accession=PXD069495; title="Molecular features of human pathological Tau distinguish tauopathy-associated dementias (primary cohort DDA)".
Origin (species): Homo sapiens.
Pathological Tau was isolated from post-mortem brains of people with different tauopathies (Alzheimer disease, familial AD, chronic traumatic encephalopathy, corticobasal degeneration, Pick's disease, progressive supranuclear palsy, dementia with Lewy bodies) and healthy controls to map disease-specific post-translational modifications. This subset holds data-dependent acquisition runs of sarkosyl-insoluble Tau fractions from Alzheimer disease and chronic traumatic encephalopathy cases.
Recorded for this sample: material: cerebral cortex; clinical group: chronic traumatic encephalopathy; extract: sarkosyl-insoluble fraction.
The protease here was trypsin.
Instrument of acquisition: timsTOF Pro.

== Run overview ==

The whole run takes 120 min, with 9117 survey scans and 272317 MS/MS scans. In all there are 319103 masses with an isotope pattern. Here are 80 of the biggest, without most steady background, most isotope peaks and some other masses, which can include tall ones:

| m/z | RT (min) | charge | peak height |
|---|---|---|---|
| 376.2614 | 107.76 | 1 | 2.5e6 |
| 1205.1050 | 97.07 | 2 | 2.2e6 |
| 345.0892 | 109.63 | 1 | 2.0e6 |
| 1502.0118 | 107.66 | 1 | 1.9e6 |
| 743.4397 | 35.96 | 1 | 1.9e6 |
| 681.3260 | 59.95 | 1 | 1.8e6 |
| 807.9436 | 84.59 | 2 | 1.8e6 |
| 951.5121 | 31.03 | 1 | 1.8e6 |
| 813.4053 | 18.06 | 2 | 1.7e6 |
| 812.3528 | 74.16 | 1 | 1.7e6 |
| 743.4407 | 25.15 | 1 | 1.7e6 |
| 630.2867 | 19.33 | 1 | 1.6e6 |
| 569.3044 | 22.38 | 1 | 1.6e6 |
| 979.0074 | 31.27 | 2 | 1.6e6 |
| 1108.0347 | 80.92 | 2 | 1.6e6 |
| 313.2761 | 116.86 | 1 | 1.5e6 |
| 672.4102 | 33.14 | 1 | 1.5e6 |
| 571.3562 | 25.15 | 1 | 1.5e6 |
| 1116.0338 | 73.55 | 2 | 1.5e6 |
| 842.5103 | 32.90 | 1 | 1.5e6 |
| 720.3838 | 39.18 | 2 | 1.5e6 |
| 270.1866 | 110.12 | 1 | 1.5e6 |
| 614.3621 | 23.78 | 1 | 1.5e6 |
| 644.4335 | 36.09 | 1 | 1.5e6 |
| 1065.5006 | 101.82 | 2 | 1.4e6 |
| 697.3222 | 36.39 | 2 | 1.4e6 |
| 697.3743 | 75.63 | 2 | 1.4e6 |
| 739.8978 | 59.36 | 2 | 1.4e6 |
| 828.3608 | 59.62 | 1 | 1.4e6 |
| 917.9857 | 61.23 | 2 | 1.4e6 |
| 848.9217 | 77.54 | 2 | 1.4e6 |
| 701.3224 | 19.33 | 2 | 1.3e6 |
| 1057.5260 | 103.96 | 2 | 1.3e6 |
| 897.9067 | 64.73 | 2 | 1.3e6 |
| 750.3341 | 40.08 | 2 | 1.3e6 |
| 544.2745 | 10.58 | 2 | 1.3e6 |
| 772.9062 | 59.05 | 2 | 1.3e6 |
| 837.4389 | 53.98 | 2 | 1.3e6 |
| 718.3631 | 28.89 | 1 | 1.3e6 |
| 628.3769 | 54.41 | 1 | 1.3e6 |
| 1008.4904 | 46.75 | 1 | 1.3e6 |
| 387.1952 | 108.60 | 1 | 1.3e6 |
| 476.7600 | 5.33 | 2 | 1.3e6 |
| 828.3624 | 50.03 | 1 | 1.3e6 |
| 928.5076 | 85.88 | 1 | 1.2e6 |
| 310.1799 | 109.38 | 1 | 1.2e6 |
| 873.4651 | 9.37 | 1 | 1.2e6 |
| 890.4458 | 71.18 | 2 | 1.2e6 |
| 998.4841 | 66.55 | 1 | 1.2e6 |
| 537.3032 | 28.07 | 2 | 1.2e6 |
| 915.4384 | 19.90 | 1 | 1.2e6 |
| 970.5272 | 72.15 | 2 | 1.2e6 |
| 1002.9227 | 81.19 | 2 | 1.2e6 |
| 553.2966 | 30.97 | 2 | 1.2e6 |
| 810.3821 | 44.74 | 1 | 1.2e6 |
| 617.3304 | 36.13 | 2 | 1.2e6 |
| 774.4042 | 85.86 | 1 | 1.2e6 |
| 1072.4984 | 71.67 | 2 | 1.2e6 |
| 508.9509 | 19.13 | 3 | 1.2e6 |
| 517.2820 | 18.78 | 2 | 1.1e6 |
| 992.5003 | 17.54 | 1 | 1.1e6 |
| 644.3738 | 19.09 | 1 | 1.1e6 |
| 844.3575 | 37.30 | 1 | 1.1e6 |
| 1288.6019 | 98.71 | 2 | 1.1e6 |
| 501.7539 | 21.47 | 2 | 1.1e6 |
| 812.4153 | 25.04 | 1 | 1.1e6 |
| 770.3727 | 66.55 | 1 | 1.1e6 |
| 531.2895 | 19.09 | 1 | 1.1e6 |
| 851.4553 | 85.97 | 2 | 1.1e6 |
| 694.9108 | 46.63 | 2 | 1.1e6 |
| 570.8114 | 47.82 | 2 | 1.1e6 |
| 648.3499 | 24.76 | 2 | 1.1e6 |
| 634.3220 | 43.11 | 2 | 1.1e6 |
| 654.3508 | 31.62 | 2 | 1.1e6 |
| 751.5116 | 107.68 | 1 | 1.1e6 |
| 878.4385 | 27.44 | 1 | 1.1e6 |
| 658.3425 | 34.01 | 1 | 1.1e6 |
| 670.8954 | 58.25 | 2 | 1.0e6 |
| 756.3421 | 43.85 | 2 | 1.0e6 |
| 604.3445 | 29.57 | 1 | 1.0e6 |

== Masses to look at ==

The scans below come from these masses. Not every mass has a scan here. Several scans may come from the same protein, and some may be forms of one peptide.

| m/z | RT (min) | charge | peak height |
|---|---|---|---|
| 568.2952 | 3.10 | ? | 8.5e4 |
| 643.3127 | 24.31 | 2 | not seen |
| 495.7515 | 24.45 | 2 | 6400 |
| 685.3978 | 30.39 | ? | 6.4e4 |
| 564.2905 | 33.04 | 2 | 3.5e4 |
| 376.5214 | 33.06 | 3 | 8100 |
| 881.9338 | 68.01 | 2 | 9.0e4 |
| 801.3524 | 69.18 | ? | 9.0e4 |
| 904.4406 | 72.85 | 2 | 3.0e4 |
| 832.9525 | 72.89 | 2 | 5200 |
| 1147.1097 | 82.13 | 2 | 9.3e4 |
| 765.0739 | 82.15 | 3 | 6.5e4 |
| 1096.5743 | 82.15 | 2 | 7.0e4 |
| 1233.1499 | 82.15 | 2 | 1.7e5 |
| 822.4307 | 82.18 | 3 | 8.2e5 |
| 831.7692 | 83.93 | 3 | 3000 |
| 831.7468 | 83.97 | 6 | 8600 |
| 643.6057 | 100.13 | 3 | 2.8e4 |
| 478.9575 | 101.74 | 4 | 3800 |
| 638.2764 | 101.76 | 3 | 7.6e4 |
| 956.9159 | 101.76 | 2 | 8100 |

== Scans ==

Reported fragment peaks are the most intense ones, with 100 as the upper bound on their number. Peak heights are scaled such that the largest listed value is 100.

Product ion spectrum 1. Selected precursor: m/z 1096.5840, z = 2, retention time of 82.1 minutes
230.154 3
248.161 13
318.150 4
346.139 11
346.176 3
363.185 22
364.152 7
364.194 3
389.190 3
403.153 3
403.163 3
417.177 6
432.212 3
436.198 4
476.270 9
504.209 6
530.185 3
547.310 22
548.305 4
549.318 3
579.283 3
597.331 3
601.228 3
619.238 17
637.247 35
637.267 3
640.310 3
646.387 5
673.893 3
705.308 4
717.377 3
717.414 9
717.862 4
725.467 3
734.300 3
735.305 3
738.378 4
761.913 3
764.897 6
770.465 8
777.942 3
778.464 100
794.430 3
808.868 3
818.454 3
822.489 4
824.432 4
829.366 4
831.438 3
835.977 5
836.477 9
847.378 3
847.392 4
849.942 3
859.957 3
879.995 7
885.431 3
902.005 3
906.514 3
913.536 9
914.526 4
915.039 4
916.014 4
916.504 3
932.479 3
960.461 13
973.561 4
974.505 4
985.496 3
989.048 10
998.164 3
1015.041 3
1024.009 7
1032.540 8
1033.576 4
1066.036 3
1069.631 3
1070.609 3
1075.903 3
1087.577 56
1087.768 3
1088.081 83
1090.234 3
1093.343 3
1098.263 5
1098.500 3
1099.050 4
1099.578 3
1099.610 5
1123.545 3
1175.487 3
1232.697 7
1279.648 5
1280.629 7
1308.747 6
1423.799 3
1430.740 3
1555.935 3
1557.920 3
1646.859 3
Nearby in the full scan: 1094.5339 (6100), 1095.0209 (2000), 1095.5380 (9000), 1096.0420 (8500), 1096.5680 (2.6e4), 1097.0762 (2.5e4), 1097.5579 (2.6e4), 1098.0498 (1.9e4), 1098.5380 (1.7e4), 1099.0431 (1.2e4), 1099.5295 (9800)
Candidates, best first:
#1 ESFASDPILYRPVAVALDTK 99%
Source protein: Pyruvate kinase PKM (PKM, P14618)
Fragment ions:
778.464	y14++
1088.081	p-NH3++
1087.577	p-H2O++
637.247	b6+
547.310	y5+
363.185	y3+
619.238	b6-H2O+
960.461	b9+
248.161	y2+
346.139	b3-H2O+
476.270	y4+
836.477	y15++ 13C
913.536	y9+
717.414	y7+
364.152	b3+
1232.697	y11+
504.209	b5-H2O+
764.897	b14-H2O++
417.177	b4-H2O+
1279.648	b11+
835.977	y15++
646.387	y6+
738.378	b13++
829.366	b8-H2O+
1123.545	b10+
1555.935	y14+
932.479	a9+
1069.631	y10+
849.942	b16-H2O++
847.378	b8+
640.310	b11++
734.300	b7+
230.154	y2-H2O+
906.514	y17-NH3++

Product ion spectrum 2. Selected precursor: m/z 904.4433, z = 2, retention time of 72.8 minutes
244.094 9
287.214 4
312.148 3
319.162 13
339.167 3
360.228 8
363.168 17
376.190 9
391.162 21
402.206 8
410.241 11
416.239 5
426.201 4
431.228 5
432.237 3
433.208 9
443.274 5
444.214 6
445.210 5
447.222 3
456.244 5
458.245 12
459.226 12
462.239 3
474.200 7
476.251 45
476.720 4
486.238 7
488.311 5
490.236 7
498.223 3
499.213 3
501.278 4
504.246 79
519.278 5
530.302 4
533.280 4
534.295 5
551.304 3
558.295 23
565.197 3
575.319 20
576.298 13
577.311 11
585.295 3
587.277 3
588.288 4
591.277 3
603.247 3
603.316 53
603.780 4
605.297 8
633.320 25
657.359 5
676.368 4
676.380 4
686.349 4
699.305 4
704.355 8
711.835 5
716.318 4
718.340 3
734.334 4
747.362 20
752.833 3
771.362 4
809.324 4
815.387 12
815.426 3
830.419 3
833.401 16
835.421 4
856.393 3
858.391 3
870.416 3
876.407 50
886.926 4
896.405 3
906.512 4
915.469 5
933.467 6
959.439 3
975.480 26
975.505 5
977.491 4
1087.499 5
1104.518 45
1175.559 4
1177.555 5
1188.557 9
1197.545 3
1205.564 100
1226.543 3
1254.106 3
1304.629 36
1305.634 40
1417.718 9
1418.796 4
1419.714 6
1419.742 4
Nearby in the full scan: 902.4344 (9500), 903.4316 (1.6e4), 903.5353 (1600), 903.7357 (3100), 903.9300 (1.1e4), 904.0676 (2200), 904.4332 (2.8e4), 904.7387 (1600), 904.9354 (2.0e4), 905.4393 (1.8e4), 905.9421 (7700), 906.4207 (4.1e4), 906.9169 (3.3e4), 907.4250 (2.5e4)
Candidates, best first:
#1 GADFLVTEVENGGSLGS(fo)K 85%
#2 anything else 15%
Source protein: Pyruvate kinase PKM (PKM, P14618)
Fragment ions:
1205.564	y12+
504.246	b5+
603.316	b6+
876.407	y9+
476.251	a5+
1104.518	y11+
1305.634	y13+ 13C
1304.629	y13+
975.480	y10+
633.320	y7+
558.295	y6-H2O+
391.162	b4+
747.362	y8+
575.319	a6+
363.168	a4+
833.401	b8+
319.162	y3+
576.298	y6+
815.387	b8-H2O+
1417.718	y14+
376.190	internal-DFL
244.094	b3+
704.355	b7+
360.228	internal-FLV
486.238	b5-H2O+
519.278	y5+
1087.499	y11-NH3+
676.368	a7+
686.349	b7-H2O+
1175.559	b11+
447.222	internal-ADFL
858.391	y9-H2O+

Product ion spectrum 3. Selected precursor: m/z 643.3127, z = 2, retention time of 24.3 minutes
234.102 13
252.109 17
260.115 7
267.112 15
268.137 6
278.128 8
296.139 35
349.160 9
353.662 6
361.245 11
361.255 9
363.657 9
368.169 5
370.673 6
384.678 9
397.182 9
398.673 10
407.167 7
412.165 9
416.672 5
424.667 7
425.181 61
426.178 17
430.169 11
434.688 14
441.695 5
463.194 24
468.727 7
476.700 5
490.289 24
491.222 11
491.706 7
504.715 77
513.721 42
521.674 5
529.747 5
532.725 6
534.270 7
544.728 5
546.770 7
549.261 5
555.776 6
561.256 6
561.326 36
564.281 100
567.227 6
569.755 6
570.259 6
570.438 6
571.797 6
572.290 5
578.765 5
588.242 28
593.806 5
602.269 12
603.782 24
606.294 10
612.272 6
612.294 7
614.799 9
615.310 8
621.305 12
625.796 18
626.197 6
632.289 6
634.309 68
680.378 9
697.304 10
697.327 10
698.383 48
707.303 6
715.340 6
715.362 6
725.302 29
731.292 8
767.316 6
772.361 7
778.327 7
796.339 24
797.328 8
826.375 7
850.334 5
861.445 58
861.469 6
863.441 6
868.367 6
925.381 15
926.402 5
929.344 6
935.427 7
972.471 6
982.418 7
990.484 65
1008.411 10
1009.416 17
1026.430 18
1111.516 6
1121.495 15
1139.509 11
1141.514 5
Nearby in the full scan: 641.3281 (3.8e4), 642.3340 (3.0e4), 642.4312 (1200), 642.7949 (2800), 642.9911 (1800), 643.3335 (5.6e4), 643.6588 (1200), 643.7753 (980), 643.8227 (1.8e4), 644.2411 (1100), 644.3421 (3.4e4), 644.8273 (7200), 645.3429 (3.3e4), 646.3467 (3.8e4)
Candidates, best first:
#1 GTHEYHAETIK 99%
Source protein: Pyruvate kinase PKM (PKM, P14618)
Fragment ions:
564.281	y9++
504.715	b9-H2O++
634.309	p-H2O++
990.484	y8+
425.181	b4+
861.445	y7+
698.383	y6+
513.721	b9++
561.326	y5+
296.139	b3+
725.302	b6+
588.242	b5+
463.194	b8++
796.339	b7+
490.289	y4+
1026.430	b9+
1121.495	b10-H2O+
925.381	b8+
361.245	y3+
1139.509	b10+
697.304	a6+
1008.411	b9-H2O+
606.294	y10-NH3++
398.673	b7++
680.378	y6-H2O+
397.182	a4+
614.799	y10++
278.128	b3-H2O+
778.327	b7-H2O+
407.167	b4-H2O+
570.259	b10++
561.256	b10-H2O++
1111.516	a10+
268.137	a3+

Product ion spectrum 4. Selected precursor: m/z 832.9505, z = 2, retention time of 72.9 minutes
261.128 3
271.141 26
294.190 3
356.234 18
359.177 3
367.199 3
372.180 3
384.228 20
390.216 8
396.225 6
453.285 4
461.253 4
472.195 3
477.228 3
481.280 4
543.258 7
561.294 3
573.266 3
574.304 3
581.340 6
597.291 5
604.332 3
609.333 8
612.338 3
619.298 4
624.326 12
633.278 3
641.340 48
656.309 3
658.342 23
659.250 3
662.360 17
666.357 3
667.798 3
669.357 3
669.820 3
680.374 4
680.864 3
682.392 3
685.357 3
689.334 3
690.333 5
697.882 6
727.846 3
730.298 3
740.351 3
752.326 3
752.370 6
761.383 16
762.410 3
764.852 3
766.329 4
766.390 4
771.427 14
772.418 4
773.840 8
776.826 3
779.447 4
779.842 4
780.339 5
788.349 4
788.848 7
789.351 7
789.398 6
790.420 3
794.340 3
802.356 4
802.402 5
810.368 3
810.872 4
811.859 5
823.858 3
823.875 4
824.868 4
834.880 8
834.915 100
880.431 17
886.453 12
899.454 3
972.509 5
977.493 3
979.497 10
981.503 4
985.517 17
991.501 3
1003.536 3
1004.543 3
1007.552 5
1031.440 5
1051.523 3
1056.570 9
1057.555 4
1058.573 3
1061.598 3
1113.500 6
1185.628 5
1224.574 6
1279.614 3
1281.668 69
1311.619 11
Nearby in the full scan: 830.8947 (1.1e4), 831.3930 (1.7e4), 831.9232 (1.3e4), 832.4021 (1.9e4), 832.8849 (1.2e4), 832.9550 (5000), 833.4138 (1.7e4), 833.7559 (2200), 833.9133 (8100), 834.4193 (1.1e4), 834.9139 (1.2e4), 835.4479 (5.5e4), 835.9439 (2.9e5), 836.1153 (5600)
Candidates, best first:
#1 GVNLPGAAVDLPAVS(fo)EK 80%
#2 anything else 20%
Source protein: Pyruvate kinase PKM (PKM, P14618), if the peptide is right
Fragment ions:
1281.668	y13+
641.340	y13++
271.141	b3+
658.342	y6+
384.228	b4+
985.517	y9+
662.360	b8-H2O+
771.427	y7+
886.453	y8+
1056.570	y10+
609.333	b7+
581.340	a7+
697.882	y14++
396.225	internal-PGAAV
1007.552	b11+
453.285	a5+
680.374	b8+
481.280	b5+
779.447	b9+
367.199	b4-NH3+
561.294	y5+
762.410	b9-NH3+

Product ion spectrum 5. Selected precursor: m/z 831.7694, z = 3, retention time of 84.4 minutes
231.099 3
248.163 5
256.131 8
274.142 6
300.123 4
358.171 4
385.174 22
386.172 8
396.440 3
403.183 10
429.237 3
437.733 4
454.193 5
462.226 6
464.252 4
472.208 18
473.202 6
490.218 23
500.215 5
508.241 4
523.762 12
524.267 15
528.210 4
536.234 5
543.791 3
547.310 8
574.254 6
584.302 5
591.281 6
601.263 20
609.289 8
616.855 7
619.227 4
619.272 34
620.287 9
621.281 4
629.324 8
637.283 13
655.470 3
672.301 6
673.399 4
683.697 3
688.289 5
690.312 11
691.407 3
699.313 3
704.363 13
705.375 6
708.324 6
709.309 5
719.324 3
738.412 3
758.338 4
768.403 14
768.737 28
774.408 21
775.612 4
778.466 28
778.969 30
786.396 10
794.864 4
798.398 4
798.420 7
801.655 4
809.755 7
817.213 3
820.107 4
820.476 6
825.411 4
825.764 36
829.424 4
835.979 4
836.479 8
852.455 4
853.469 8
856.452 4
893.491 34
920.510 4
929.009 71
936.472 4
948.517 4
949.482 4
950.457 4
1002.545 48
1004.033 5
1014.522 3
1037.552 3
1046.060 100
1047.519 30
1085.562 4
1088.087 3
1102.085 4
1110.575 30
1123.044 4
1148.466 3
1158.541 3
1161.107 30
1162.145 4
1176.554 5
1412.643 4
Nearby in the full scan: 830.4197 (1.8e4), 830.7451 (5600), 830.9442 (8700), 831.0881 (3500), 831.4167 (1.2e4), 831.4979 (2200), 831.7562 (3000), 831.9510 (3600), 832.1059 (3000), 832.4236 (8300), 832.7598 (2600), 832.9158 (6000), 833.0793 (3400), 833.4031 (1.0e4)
Against scan 1, the neutral mass is about 301.13 Da heavier. Shared peaks include scan 1's y2+, y5+, y14++ and y15++.
Candidates, best first:
#1 TATESFAS(fo)DPILYRPVAVALDTK 90%
Source protein: Pyruvate kinase PKM (PKM, P14618)
Fragment ions:
1046.060	y19++
929.009	y17++
1002.545	y18++
825.764	p-H2O+++
619.272	b6-H2O+
893.491	y16++
1161.107	y21++
778.969	y14++ 13C
1110.575	y20++
778.466	y14++
490.218	b5+
385.174	b4-H2O+
774.408	y21+++
472.208	b5-H2O+
637.283	b6+
690.312	b7-H2O+
403.183	b4+
256.131	b3-H2O+
609.289	a6+
836.479	y15++ 13C
547.310	y5+
616.855	y11++
708.324	b7+
274.142	b3+
248.163	y2+
673.399	y12++
835.979	y15++
231.099	internal-TE
1037.552	y19-NH3++

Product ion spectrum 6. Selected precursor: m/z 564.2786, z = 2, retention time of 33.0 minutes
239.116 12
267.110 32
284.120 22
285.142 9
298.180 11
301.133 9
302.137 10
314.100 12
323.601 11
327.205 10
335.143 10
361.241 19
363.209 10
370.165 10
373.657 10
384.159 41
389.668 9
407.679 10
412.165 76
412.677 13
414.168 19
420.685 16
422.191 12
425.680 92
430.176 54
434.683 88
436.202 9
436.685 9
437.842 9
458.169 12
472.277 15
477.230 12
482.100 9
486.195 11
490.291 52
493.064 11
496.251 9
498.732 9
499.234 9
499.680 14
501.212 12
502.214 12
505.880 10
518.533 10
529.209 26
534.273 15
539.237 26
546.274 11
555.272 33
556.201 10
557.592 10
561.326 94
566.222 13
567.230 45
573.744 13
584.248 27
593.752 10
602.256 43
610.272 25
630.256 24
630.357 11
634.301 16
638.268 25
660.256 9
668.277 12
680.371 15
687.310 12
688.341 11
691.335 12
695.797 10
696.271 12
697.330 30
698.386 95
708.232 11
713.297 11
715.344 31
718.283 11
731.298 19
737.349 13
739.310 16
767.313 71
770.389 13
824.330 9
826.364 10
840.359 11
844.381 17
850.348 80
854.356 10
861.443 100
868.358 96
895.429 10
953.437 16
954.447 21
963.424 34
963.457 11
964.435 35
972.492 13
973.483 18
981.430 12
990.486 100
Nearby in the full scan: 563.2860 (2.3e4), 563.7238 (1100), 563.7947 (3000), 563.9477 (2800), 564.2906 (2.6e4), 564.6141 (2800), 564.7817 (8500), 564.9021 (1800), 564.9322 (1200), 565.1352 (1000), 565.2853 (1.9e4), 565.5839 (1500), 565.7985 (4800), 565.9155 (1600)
Against scan 3, the neutral mass is about 158.07 Da lighter. Shared peaks include scan 3's y3+, y4+, y5+, y6+, y7+ and y8+. Moved by the same mass: scan 3's b4+ to 267.110 (b2+ here), b5+ to 430.176 (b3+ here), b6+ to 567.230 (b4+ here), b7+ to 638.268 (b5+ here), b8+ to 767.313 (b6+ here).
Candidates, best first:
#1 HEYHAETIK 99%
Source protein: Pyruvate kinase PKM (PKM, P14618)
Fragment ions:
861.443	y7+
990.486	y8+
868.358	b7+
698.386	y6+
561.326	y5+
425.680	b7-H2O++
434.683	b7++
850.348	b7-H2O+
412.165	b3-H2O+
767.313	b6+
430.176	b3+
490.291	y4+
567.230	b4+
384.159	b6++
964.435	b8-H2O+ 13C
963.424	b8-H2O+
555.272	p-H2O++
267.110	b2+
539.237	a4+
638.268	b5+
610.272	a5+
284.120	b4++
361.241	y3+
680.371	y6-H2O+
472.277	y4-H2O+
972.492	y8-H2O+
239.116	a2+
501.212	internal-EYHA
981.430	b8+
840.359	a7+
302.137	internal-AET

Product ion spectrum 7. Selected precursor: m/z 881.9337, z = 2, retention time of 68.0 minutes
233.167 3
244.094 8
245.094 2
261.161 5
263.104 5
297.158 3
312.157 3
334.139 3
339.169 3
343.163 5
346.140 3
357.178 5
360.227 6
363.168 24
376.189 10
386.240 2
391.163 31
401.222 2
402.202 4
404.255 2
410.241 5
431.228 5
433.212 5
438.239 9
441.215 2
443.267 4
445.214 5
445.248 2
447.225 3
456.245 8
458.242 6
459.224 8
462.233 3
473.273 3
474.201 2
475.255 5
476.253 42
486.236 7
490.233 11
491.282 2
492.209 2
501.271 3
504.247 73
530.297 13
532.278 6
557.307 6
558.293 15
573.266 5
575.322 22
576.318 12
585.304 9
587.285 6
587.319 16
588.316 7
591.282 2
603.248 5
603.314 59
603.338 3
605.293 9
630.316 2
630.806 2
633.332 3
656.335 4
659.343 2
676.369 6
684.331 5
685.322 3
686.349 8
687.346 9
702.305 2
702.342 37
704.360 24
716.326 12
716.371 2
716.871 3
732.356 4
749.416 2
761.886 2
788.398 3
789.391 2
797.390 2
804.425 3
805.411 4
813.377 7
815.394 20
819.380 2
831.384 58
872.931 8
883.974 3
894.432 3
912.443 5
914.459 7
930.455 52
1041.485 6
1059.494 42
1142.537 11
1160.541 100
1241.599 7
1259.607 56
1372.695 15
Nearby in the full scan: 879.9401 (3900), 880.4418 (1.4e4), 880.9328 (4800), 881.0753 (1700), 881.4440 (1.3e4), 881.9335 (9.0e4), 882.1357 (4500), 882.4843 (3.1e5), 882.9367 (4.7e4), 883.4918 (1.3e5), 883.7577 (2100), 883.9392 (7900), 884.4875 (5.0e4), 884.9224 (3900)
Relative to scan 2, the neutral mass is about 45.02 Da lighter. The peaks in common include that scan's b3+, b4+, b5+, b6+ and b7+. Moved by the same mass: scan 2's y8+ to 702.342, y9+ to 831.384, y10+ to 930.455, y11+ to 1059.494, y12+ to 1160.541.
Candidates, best first:
#1 GADFLVTEVEN(-nh3)GGSLGSK 75%
#2 anything else 25%
Source protein: Pyruvate kinase PKM (PKM, P14618), if the peptide is right
Fragment ions:
1160.541	y12+
504.247	b5+
603.314	b6+
831.384	y9+
1259.607	y13+
930.455	y10+
1059.494	y11+
476.253	a5+
702.342	y8+
391.163	b4+
704.360	b7+
363.168	a4+
575.322	a6+
815.394	b8-H2O+
587.319	y7-H2O+
1372.695	y14+
530.297	y6-H2O+
1142.537	y12-H2O+
376.189	internal-DFL
585.304	b6-H2O+
244.094	b3+
686.349	b7-H2O+
872.931	p-H2O++
1241.599	y13-H2O+
813.377	y9-H2O+
914.459	b9-H2O+
486.236	b5-H2O+
676.369	a7+
1041.485	y11-H2O+
360.227	internal-FLV
475.255	internal-DFLV
261.161	internal-FL
263.104	internal-DF
684.331	y8-H2O+
912.443	y10-H2O+
473.273	y5-H2O+
685.322	y8-NH3+
233.167	internal-FL-CO
334.139	internal-ADF
447.225	internal-ADFL
630.316	y13++
386.240	y4-H2O+
491.282	y5+
404.255	y4+

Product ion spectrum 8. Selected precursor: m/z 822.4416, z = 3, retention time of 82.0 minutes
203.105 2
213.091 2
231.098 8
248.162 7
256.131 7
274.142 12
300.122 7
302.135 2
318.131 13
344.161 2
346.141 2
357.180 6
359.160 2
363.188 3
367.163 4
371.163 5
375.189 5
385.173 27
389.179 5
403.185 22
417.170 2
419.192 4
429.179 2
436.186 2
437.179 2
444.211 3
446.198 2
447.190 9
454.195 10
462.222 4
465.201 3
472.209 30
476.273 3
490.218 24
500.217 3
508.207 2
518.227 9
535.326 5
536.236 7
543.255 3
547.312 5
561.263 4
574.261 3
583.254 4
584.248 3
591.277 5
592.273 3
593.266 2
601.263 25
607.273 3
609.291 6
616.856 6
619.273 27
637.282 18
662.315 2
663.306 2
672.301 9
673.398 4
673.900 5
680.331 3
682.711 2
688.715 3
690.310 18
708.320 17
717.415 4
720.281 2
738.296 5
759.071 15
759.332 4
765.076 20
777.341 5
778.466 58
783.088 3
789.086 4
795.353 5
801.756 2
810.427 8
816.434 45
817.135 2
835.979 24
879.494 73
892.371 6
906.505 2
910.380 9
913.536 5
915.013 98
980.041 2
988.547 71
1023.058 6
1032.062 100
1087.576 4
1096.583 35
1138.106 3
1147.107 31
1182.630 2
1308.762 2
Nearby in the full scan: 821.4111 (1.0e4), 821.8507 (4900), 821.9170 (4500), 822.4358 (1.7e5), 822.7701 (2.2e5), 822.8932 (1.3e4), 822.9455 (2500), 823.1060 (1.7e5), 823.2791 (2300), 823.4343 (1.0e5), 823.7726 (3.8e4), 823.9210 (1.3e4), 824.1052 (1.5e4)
Against scan 5, this peptide measures about 27.98 Da lighter. The peaks in common include that scan's b6+, b7+, y2+, y5+, y11++, y12++, y14++ and y15++. Shifted by that mass, divided by the ion's charge: scan 5's y16++ to 879.494, y17++ to 915.013, y18++ to 988.547, y19++ to 1032.062, y20++ to 1096.583.
Candidates, best first:
#1 TATESFASDPILYRPVAVALDTK 99%
Source protein: Pyruvate kinase PKM (PKM, P14618)
Fragment ions:
1032.062	y19++
915.013	y17++
879.494	y16++
988.547	y18++
778.466	y14++
816.434	p-H2O+++
1096.583	y20++
1147.107	y21++
472.209	b5-H2O+
385.173	b4-H2O+
619.273	b6-H2O+
490.218	b5+
835.979	y15++
403.185	b4+
765.076	y21+++
637.282	b6+
690.310	b7-H2O+
708.320	b7+
318.131	internal-TES
274.142	b3+
910.380	b9+
231.098	internal-TE
256.131	b3-H2O+
248.162	y2+
892.371	b9-H2O+
609.291	a6+
1023.058	y19-H2O++
616.856	y11++
535.326	y10++
673.900	y12++ 13C
795.353	b8+
547.312	y5+
913.536	y9+
777.341	b8-H2O+
375.189	a4+
673.398	y12++
1087.576	y20-H2O++
717.415	y7+
462.222	a5+
476.273	y4+
465.201	internal-TESF
363.188	y3+
680.331	a7+
1138.106	y21-H2O++
906.505	y17-NH3++
203.105	internal-TE-CO
980.041	y18-NH3++
1182.630	y22++
302.135	internal-ATE

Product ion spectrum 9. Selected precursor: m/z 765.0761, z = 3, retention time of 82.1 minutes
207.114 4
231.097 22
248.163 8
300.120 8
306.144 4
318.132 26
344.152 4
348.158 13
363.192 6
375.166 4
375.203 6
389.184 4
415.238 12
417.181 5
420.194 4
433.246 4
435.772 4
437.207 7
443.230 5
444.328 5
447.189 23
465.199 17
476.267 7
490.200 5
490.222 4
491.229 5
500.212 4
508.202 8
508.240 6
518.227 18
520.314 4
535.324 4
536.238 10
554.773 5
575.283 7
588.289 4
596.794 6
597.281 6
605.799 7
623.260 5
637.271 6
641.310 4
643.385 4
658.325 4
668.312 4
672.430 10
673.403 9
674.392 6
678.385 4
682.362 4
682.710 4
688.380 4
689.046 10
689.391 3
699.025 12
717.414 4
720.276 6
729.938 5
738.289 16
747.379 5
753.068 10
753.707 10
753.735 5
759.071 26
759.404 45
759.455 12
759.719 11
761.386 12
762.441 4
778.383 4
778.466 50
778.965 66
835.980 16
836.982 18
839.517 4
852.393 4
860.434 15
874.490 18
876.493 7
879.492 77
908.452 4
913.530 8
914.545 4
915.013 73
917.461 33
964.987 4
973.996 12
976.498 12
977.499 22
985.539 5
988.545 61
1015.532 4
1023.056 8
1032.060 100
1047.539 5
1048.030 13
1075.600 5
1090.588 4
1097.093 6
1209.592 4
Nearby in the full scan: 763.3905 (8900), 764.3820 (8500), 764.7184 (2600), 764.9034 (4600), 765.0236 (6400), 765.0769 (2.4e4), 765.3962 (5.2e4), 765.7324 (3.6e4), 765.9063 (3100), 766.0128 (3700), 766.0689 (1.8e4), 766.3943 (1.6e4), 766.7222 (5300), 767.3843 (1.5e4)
Relative to scan 1, this peptide measures about 101.05 Da heavier. The two peak together, so the shorter may have broken off the longer in the ion source. Recurring here: that scan's y2+, y3+, y4+, y7+, y9+, y14++ and y15++. Moved by the same mass: that scan's b3+ to 465.199 (b4+ here), b6+ to 738.289 (b7+ here).
Candidates, best first:
#1 TESFASDPILYRPVAVALDTK 99%
Source protein: Pyruvate kinase PKM (PKM, P14618)
Fragment ions:
1032.060	y19++
879.492	y16++
915.013	y17++
778.965	y14++ 13C
988.545	y18++
778.466	y14++
759.404	p-NH3+++
759.071	p-H2O+++
318.132	b3+
447.189	b4-H2O+
231.097	b2+
518.227	b5-H2O+
465.199	b4+
738.289	b7+
835.980	y15++
536.238	b5+
673.403	y12++
913.530	y9+
300.120	b3-H2O+
1023.056	y19-H2O++
248.163	y2+
476.267	y4+
720.276	b7-H2O+
363.192	y3+
508.240	a5+
623.260	b6+
729.938	y13++
717.414	y7+
688.380	y19+++
535.324	y10++
306.144	internal-SFA

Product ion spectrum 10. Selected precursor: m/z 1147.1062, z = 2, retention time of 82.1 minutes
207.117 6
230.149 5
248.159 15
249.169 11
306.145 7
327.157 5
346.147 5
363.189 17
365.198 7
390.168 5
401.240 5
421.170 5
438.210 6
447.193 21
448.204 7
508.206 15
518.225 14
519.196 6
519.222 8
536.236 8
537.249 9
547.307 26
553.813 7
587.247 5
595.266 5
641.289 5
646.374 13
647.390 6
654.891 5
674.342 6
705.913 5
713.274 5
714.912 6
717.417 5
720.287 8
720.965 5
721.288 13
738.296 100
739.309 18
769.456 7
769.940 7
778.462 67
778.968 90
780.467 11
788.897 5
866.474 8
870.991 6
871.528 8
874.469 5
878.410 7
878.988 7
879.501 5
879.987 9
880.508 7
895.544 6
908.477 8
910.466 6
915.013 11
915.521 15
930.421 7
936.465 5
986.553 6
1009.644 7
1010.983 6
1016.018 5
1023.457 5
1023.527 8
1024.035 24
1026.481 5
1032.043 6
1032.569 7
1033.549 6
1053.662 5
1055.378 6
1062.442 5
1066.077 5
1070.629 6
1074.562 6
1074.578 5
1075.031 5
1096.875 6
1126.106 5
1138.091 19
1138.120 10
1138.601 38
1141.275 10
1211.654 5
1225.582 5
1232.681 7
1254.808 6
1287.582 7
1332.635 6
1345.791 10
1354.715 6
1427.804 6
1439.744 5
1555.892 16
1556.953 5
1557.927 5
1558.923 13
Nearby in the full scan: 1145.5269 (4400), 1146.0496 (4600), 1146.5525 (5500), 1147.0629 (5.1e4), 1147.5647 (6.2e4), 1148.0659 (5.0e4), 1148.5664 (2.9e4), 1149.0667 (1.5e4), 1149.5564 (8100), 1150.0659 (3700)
The same neutral mass as scan 9, in a different charge state and at about the same time. Recurring here: scan 9's b7+, y2+, y3+, y7+, y14++, y16++, y17++ and y19++.
Candidates, best first:
#1 TESFASDPILYRPVAVALDTK 99%
Source protein: Pyruvate kinase PKM (PKM, P14618)
Fragment ions:
738.296	b7+
778.968	y14++ 13C
778.462	y14++
1138.601	p-NH3++
547.307	y5+
447.193	b4-H2O+
1138.091	p-H2O++
363.189	y3+
1555.892	y14+
248.159	y2+
915.521	y17++ 13C
518.225	b5-H2O+
646.374	y6+
915.013	y17++
1345.791	y12+
720.287	b7-H2O+
1023.527	b19++
536.236	b5+
769.456	y14-H2O++
769.940	y14-NH3++
930.421	b9-H2O+
306.145	internal-SFA
1232.681	y11+
1032.043	y19++
870.991	y16-NH3++
230.149	y2-H2O+
717.417	y7+
421.170	internal-FASD
788.897	b14++
879.501	y16++

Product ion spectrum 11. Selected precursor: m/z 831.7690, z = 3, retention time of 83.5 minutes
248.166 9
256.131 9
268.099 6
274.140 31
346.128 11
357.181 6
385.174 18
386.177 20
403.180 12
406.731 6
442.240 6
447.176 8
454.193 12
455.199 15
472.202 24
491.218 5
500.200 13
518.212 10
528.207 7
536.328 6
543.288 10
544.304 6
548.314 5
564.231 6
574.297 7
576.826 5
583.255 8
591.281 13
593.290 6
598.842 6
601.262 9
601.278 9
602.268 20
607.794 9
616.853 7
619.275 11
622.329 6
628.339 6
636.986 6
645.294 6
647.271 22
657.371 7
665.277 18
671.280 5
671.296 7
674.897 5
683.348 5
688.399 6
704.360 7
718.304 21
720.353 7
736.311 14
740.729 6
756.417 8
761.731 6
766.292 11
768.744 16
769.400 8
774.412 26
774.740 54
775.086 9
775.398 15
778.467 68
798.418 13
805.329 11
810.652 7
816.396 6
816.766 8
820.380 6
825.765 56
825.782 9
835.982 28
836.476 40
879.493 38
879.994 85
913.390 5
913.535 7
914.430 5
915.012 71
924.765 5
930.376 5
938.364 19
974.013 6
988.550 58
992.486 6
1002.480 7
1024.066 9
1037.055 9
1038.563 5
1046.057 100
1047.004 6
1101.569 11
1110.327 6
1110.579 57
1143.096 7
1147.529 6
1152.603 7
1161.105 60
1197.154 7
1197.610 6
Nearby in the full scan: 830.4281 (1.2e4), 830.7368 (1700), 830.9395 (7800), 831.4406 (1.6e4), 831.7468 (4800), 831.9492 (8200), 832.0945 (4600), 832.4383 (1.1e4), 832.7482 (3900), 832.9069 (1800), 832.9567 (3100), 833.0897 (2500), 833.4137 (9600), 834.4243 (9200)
The same precursor as scan 5. A modification may sit on another residue here, which would move the fragments between the two sites. Recurring here: that scan's b3+, b4+, y11++, y14++, y15++, y19++, y20++ and y21++.
Candidates, best first:
#1 TATES(fo)FASDPILYRPVAVALDTK 90%
Source protein: Pyruvate kinase PKM (PKM, P14618)
Fragment ions:
1046.057	y19++
915.012	y17++
778.467	y14++
1161.105	y21++
988.550	y18++
1110.579	y20++
825.765	p-H2O+++
879.493	y16++
274.140	b3+
835.982	y15++
647.271	b6-H2O+
718.304	b7-H2O+
938.364	b9+
385.174	b4-H2O+
665.277	b6+
736.311	b7+
500.200	b5-H2O+
403.180	b4+
805.329	b8-H2O+
1101.569	y20-H2O++
518.212	b5+
256.131	b3-H2O+
1037.055	y19-H2O++
913.535	y9+
1152.603	y21-NH3++
616.853	y11++

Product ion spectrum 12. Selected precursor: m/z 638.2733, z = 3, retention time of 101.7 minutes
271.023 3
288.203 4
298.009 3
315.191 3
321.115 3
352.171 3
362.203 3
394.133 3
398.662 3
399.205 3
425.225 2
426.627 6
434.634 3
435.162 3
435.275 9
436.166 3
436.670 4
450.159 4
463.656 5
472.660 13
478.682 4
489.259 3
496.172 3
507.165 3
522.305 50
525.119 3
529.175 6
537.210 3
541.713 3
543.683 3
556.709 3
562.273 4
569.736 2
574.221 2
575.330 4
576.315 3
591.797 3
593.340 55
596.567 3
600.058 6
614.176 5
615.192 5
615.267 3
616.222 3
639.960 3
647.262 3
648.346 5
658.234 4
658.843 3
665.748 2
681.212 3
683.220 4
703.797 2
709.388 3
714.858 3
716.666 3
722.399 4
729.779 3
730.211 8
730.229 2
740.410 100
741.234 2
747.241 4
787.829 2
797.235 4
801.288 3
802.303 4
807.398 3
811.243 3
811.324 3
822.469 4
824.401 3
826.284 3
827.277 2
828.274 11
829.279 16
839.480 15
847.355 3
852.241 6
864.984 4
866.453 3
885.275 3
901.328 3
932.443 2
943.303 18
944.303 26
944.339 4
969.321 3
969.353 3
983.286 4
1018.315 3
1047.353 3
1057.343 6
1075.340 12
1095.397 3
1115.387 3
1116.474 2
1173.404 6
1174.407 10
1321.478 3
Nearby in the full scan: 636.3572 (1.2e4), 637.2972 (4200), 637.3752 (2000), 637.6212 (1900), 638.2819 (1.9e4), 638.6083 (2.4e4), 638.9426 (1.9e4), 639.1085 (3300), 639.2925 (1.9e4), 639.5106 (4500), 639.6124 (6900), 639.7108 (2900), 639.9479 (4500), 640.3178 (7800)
Candidates, best first:
#1 FGVEQDVDMVFASFIR plus an iron(III) ion in place of three protons (+52.911 Da), site not determined 90%
Source protein: Pyruvate kinase PKM (PKM, P14618)
Fragment ions:
740.410	y6+
593.340	y5+
522.305	y4+
943.303	b8+
839.480	y7+
435.275	y3+
1173.404	b10+
575.330	y5-H2O+
288.203	y2+
722.399	y6-H2O+
576.315	y5-NH3+
569.736	y9++

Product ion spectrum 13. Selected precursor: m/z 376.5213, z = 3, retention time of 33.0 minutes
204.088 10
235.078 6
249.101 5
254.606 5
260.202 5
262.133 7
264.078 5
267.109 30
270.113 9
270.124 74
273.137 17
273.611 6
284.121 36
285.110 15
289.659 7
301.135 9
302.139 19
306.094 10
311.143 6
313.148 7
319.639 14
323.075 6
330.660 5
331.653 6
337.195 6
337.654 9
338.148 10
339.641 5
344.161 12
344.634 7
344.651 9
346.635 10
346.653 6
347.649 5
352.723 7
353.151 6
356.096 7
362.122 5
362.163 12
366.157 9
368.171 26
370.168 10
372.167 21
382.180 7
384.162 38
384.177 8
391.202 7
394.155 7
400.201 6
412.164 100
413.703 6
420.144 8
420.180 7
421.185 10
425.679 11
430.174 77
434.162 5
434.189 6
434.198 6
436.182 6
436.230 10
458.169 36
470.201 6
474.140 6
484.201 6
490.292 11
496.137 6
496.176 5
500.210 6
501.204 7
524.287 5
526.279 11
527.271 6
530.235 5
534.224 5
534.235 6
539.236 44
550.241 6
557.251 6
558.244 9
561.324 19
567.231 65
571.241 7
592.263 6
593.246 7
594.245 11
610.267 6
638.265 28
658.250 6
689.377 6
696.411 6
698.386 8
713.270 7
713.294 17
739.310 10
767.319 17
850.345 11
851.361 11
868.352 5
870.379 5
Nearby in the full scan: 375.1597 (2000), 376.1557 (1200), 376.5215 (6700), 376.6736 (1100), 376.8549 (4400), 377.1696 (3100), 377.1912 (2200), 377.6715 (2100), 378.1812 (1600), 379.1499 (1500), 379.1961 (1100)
Same neutral mass as scan 6, at another charge and at about the same time. The peaks in common include scan 6's b4++, b5+, b6+, b6++, b7+, y4+, y5+ and y6+.
Candidates, best first:
#1 HEYHAETIK 98%
Source protein: Pyruvate kinase PKM (PKM, P14618)
Fragment ions:
412.164	b3-H2O+
430.174	b3+
567.231	b4+
539.236	a4+
384.162	b6++
284.121	b4++
267.109	b2+
638.265	b5+
372.167	internal-YHA
561.324	y5+
302.139	internal-AET
767.319	b6+
319.639	b5++
490.292	y4+
425.679	b7-H2O++
850.345	b7-H2O+
338.148	internal-HAE
698.386	y6+
249.101	b2-H2O+
868.352	b7+

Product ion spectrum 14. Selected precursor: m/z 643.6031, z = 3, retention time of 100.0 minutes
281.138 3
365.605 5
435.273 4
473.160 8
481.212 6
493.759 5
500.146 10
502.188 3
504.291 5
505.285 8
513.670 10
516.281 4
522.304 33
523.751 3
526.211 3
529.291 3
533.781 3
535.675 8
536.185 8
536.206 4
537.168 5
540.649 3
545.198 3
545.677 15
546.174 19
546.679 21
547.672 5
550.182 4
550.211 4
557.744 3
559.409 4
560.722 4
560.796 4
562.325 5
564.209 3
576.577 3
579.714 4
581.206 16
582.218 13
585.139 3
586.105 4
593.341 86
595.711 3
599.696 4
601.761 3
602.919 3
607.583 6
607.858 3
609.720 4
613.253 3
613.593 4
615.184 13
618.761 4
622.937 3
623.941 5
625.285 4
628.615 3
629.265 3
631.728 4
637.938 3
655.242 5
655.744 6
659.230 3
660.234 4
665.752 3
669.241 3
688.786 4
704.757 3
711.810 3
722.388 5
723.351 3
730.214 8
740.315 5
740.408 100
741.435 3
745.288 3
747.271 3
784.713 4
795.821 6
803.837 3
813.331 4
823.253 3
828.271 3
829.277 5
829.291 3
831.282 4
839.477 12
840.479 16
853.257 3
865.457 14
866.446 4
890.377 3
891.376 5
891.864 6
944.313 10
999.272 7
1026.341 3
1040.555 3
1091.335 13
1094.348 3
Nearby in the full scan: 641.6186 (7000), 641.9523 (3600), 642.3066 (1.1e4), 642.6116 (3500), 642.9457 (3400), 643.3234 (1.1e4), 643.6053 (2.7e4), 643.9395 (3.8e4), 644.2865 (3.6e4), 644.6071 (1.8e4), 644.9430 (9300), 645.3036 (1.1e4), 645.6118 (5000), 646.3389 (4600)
Compared with scan 12, the neutral mass is about 15.99 Da heavier. Shared peaks include that scan's y3+, y4+, y5+, y6+ and y7+.
Candidates, best first:
#1 FGVEQDVDM(ox)VFASFIR with an iron(III) ion in place of three protons (+52.911 Da) (unlocalised) 90%
Source protein: Pyruvate kinase PKM (PKM, P14618)
Fragment ions:
740.408	y6+
593.341	y5+
522.304	y4+
839.477	y7+
505.285	y4-NH3+
891.376	y15++
722.388	y6-H2O+
493.759	y8++
504.291	y4-H2O+
813.331	y13++
435.273	y3+
1026.341	b9-CH4SO+
637.938	p-NH3+++
828.271	b7+

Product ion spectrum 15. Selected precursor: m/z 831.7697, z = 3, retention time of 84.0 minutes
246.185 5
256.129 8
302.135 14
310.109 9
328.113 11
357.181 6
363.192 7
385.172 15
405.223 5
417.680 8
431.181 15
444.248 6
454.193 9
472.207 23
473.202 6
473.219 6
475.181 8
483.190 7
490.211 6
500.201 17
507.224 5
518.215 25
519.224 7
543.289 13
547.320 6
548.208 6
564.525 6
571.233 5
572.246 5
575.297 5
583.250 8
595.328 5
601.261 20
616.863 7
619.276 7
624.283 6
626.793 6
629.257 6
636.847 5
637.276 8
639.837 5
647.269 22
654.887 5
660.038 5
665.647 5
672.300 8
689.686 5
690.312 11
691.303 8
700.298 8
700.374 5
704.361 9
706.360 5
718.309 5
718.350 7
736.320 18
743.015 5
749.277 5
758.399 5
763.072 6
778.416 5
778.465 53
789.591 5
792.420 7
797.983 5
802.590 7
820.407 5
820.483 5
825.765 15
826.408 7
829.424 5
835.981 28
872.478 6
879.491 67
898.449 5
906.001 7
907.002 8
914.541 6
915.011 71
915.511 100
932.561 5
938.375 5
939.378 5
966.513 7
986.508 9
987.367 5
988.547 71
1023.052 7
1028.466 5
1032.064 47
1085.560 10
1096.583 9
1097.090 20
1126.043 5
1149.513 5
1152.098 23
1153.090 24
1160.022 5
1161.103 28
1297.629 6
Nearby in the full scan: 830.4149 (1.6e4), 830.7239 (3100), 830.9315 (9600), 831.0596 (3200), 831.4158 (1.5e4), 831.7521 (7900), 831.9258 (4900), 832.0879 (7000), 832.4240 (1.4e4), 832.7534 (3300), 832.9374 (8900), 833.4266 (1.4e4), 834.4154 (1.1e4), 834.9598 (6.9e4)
Candidates, best first:
#1 TAT(fo)ESFASDPILYRPVAVALDTK 25%
#2 (fo)-TATESFASDPILYRPVAVALDTK 10%
#3 anything else 65%
Too few site-determining ions to place the modification firmly.
Source protein: Pyruvate kinase PKM (PKM, P14618), if the peptide is right
Fragment ions (first sequence):
915.511	y17++ 13C
915.011	y17++
988.547	y18++
879.491	y16++
778.465	y14++
1032.064	y19++
1161.103	y21++
835.981	y15++
518.215	b5+
1152.098	y21-H2O++
647.269	b6-H2O+
1097.090	y20++ 13C
736.320	b7+
500.201	b5-H2O+
431.181	b4+
825.765	p-H2O+++
302.135	b3+
1096.583	y20++
1023.052	y19-H2O++
363.192	y3+
906.001	y17-H2O++
616.863	y11++
939.378	b9+ 13C
938.375	b9+
718.309	b7-H2O+

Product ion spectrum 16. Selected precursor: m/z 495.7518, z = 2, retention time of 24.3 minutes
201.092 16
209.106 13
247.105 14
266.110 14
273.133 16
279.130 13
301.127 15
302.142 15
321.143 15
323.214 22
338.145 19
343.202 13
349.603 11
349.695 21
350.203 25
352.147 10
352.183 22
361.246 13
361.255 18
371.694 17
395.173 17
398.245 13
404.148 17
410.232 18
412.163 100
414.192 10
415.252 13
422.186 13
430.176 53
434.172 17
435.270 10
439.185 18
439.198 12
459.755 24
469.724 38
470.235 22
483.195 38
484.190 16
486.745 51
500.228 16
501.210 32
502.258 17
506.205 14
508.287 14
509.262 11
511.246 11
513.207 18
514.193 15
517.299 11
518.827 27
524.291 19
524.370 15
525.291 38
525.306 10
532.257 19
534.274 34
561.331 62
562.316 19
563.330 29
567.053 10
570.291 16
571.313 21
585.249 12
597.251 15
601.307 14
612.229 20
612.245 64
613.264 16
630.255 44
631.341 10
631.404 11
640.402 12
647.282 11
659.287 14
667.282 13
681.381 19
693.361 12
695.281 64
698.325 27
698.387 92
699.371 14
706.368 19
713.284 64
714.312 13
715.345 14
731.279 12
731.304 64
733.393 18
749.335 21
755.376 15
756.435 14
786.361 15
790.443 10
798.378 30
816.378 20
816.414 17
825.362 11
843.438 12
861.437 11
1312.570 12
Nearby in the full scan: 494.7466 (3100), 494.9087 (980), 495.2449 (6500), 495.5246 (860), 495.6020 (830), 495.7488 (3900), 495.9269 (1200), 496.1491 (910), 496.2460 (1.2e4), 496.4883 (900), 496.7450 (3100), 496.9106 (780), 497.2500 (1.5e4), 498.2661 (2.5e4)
Against scan 13, this peptide measures about 137.05 Da lighter. The peaks in common include that scan's y5+ and y6+. Moved by the same mass: that scan's b4+ to 430.176 (b3+ here), b5+ to 501.210 (b4+ here), b6+ to 630.255 (b5+ here), b7+ to 731.304 (b6+ here).
Candidates, best first:
#1 EYHAETIK 99%
Source protein: Pyruvate kinase PKM (PKM, P14618)
Fragment ions:
412.163	b3-H2O+
698.387	y6+
731.304	b6+
713.284	b6-H2O+
612.245	b5-H2O+
561.331	y5+
430.176	b3+
486.745	p-H2O++
630.255	b5+
483.195	b4-H2O+
501.210	b4+
349.695	y6++
338.145	internal-HAE
361.246	y3+
439.198	internal-HAET
843.438	y7-H2O+
861.437	y7+

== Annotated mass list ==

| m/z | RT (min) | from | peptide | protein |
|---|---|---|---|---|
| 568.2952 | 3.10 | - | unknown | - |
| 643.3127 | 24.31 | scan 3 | GTHEYHAETIK | PKM |
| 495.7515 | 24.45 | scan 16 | EYHAETIK | PKM |
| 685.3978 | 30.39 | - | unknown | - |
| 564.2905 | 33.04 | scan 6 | HEYHAETIK | PKM |
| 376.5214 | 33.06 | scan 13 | HEYHAETIK | PKM |
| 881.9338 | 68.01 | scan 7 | GADFLVTEVEN(-nh3)GGSLGSK (uncertain) | PKM, if the peptide is right |
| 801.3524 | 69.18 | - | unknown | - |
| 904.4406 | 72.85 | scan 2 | GADFLVTEVENGGSLGS(fo)K | PKM |
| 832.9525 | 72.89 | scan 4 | GVNLPGAAVDLPAVS(fo)EK (uncertain) | PKM, if the peptide is right |
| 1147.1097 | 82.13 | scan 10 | TESFASDPILYRPVAVALDTK | PKM |
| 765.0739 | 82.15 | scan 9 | TESFASDPILYRPVAVALDTK | PKM |
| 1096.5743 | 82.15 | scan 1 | ESFASDPILYRPVAVALDTK | PKM |
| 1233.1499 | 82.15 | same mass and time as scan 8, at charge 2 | TATESFASDPILYRPVAVALDTK | PKM |
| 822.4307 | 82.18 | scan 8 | TATESFASDPILYRPVAVALDTK | PKM |
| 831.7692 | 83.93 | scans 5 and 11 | TATES(fo)FASDPILYRPVAVALDTK | PKM |
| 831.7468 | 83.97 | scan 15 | TAT(fo)ESFASDPILYRPVAVALDTK (only a guess) | PKM, if the peptide is right |
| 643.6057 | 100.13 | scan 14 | FGVEQDVDM(ox)VFASFIR + an iron(III) ion in place of three protons (+52.911 Da) (site open) | PKM |
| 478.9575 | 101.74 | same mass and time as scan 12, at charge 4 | FGVEQDVDMVFASFIR plus an iron(III) ion in place of three protons (+52.911 Da), site not determined | PKM |
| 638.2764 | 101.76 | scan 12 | FGVEQDVDMVFASFIR + an iron(III) ion in place of three protons (+52.911 Da) (site open) | PKM |
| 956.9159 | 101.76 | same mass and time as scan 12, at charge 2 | FGVEQDVDMVFASFIR + an iron(III) ion in place of three protons (+52.911 Da) (site open) | PKM |

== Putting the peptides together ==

- Scans 1, 2, 3, 5, 6, 8, 9, 10, 11, 12, 13, 14 and 16: 8 peptides of Pyruvate kinase PKM (PKM, P14618). These scans cover residues 79-89, 93-115, 189-206 and 231-246 of its 531 residues. Scans 4, 7 and 15 may belong here too.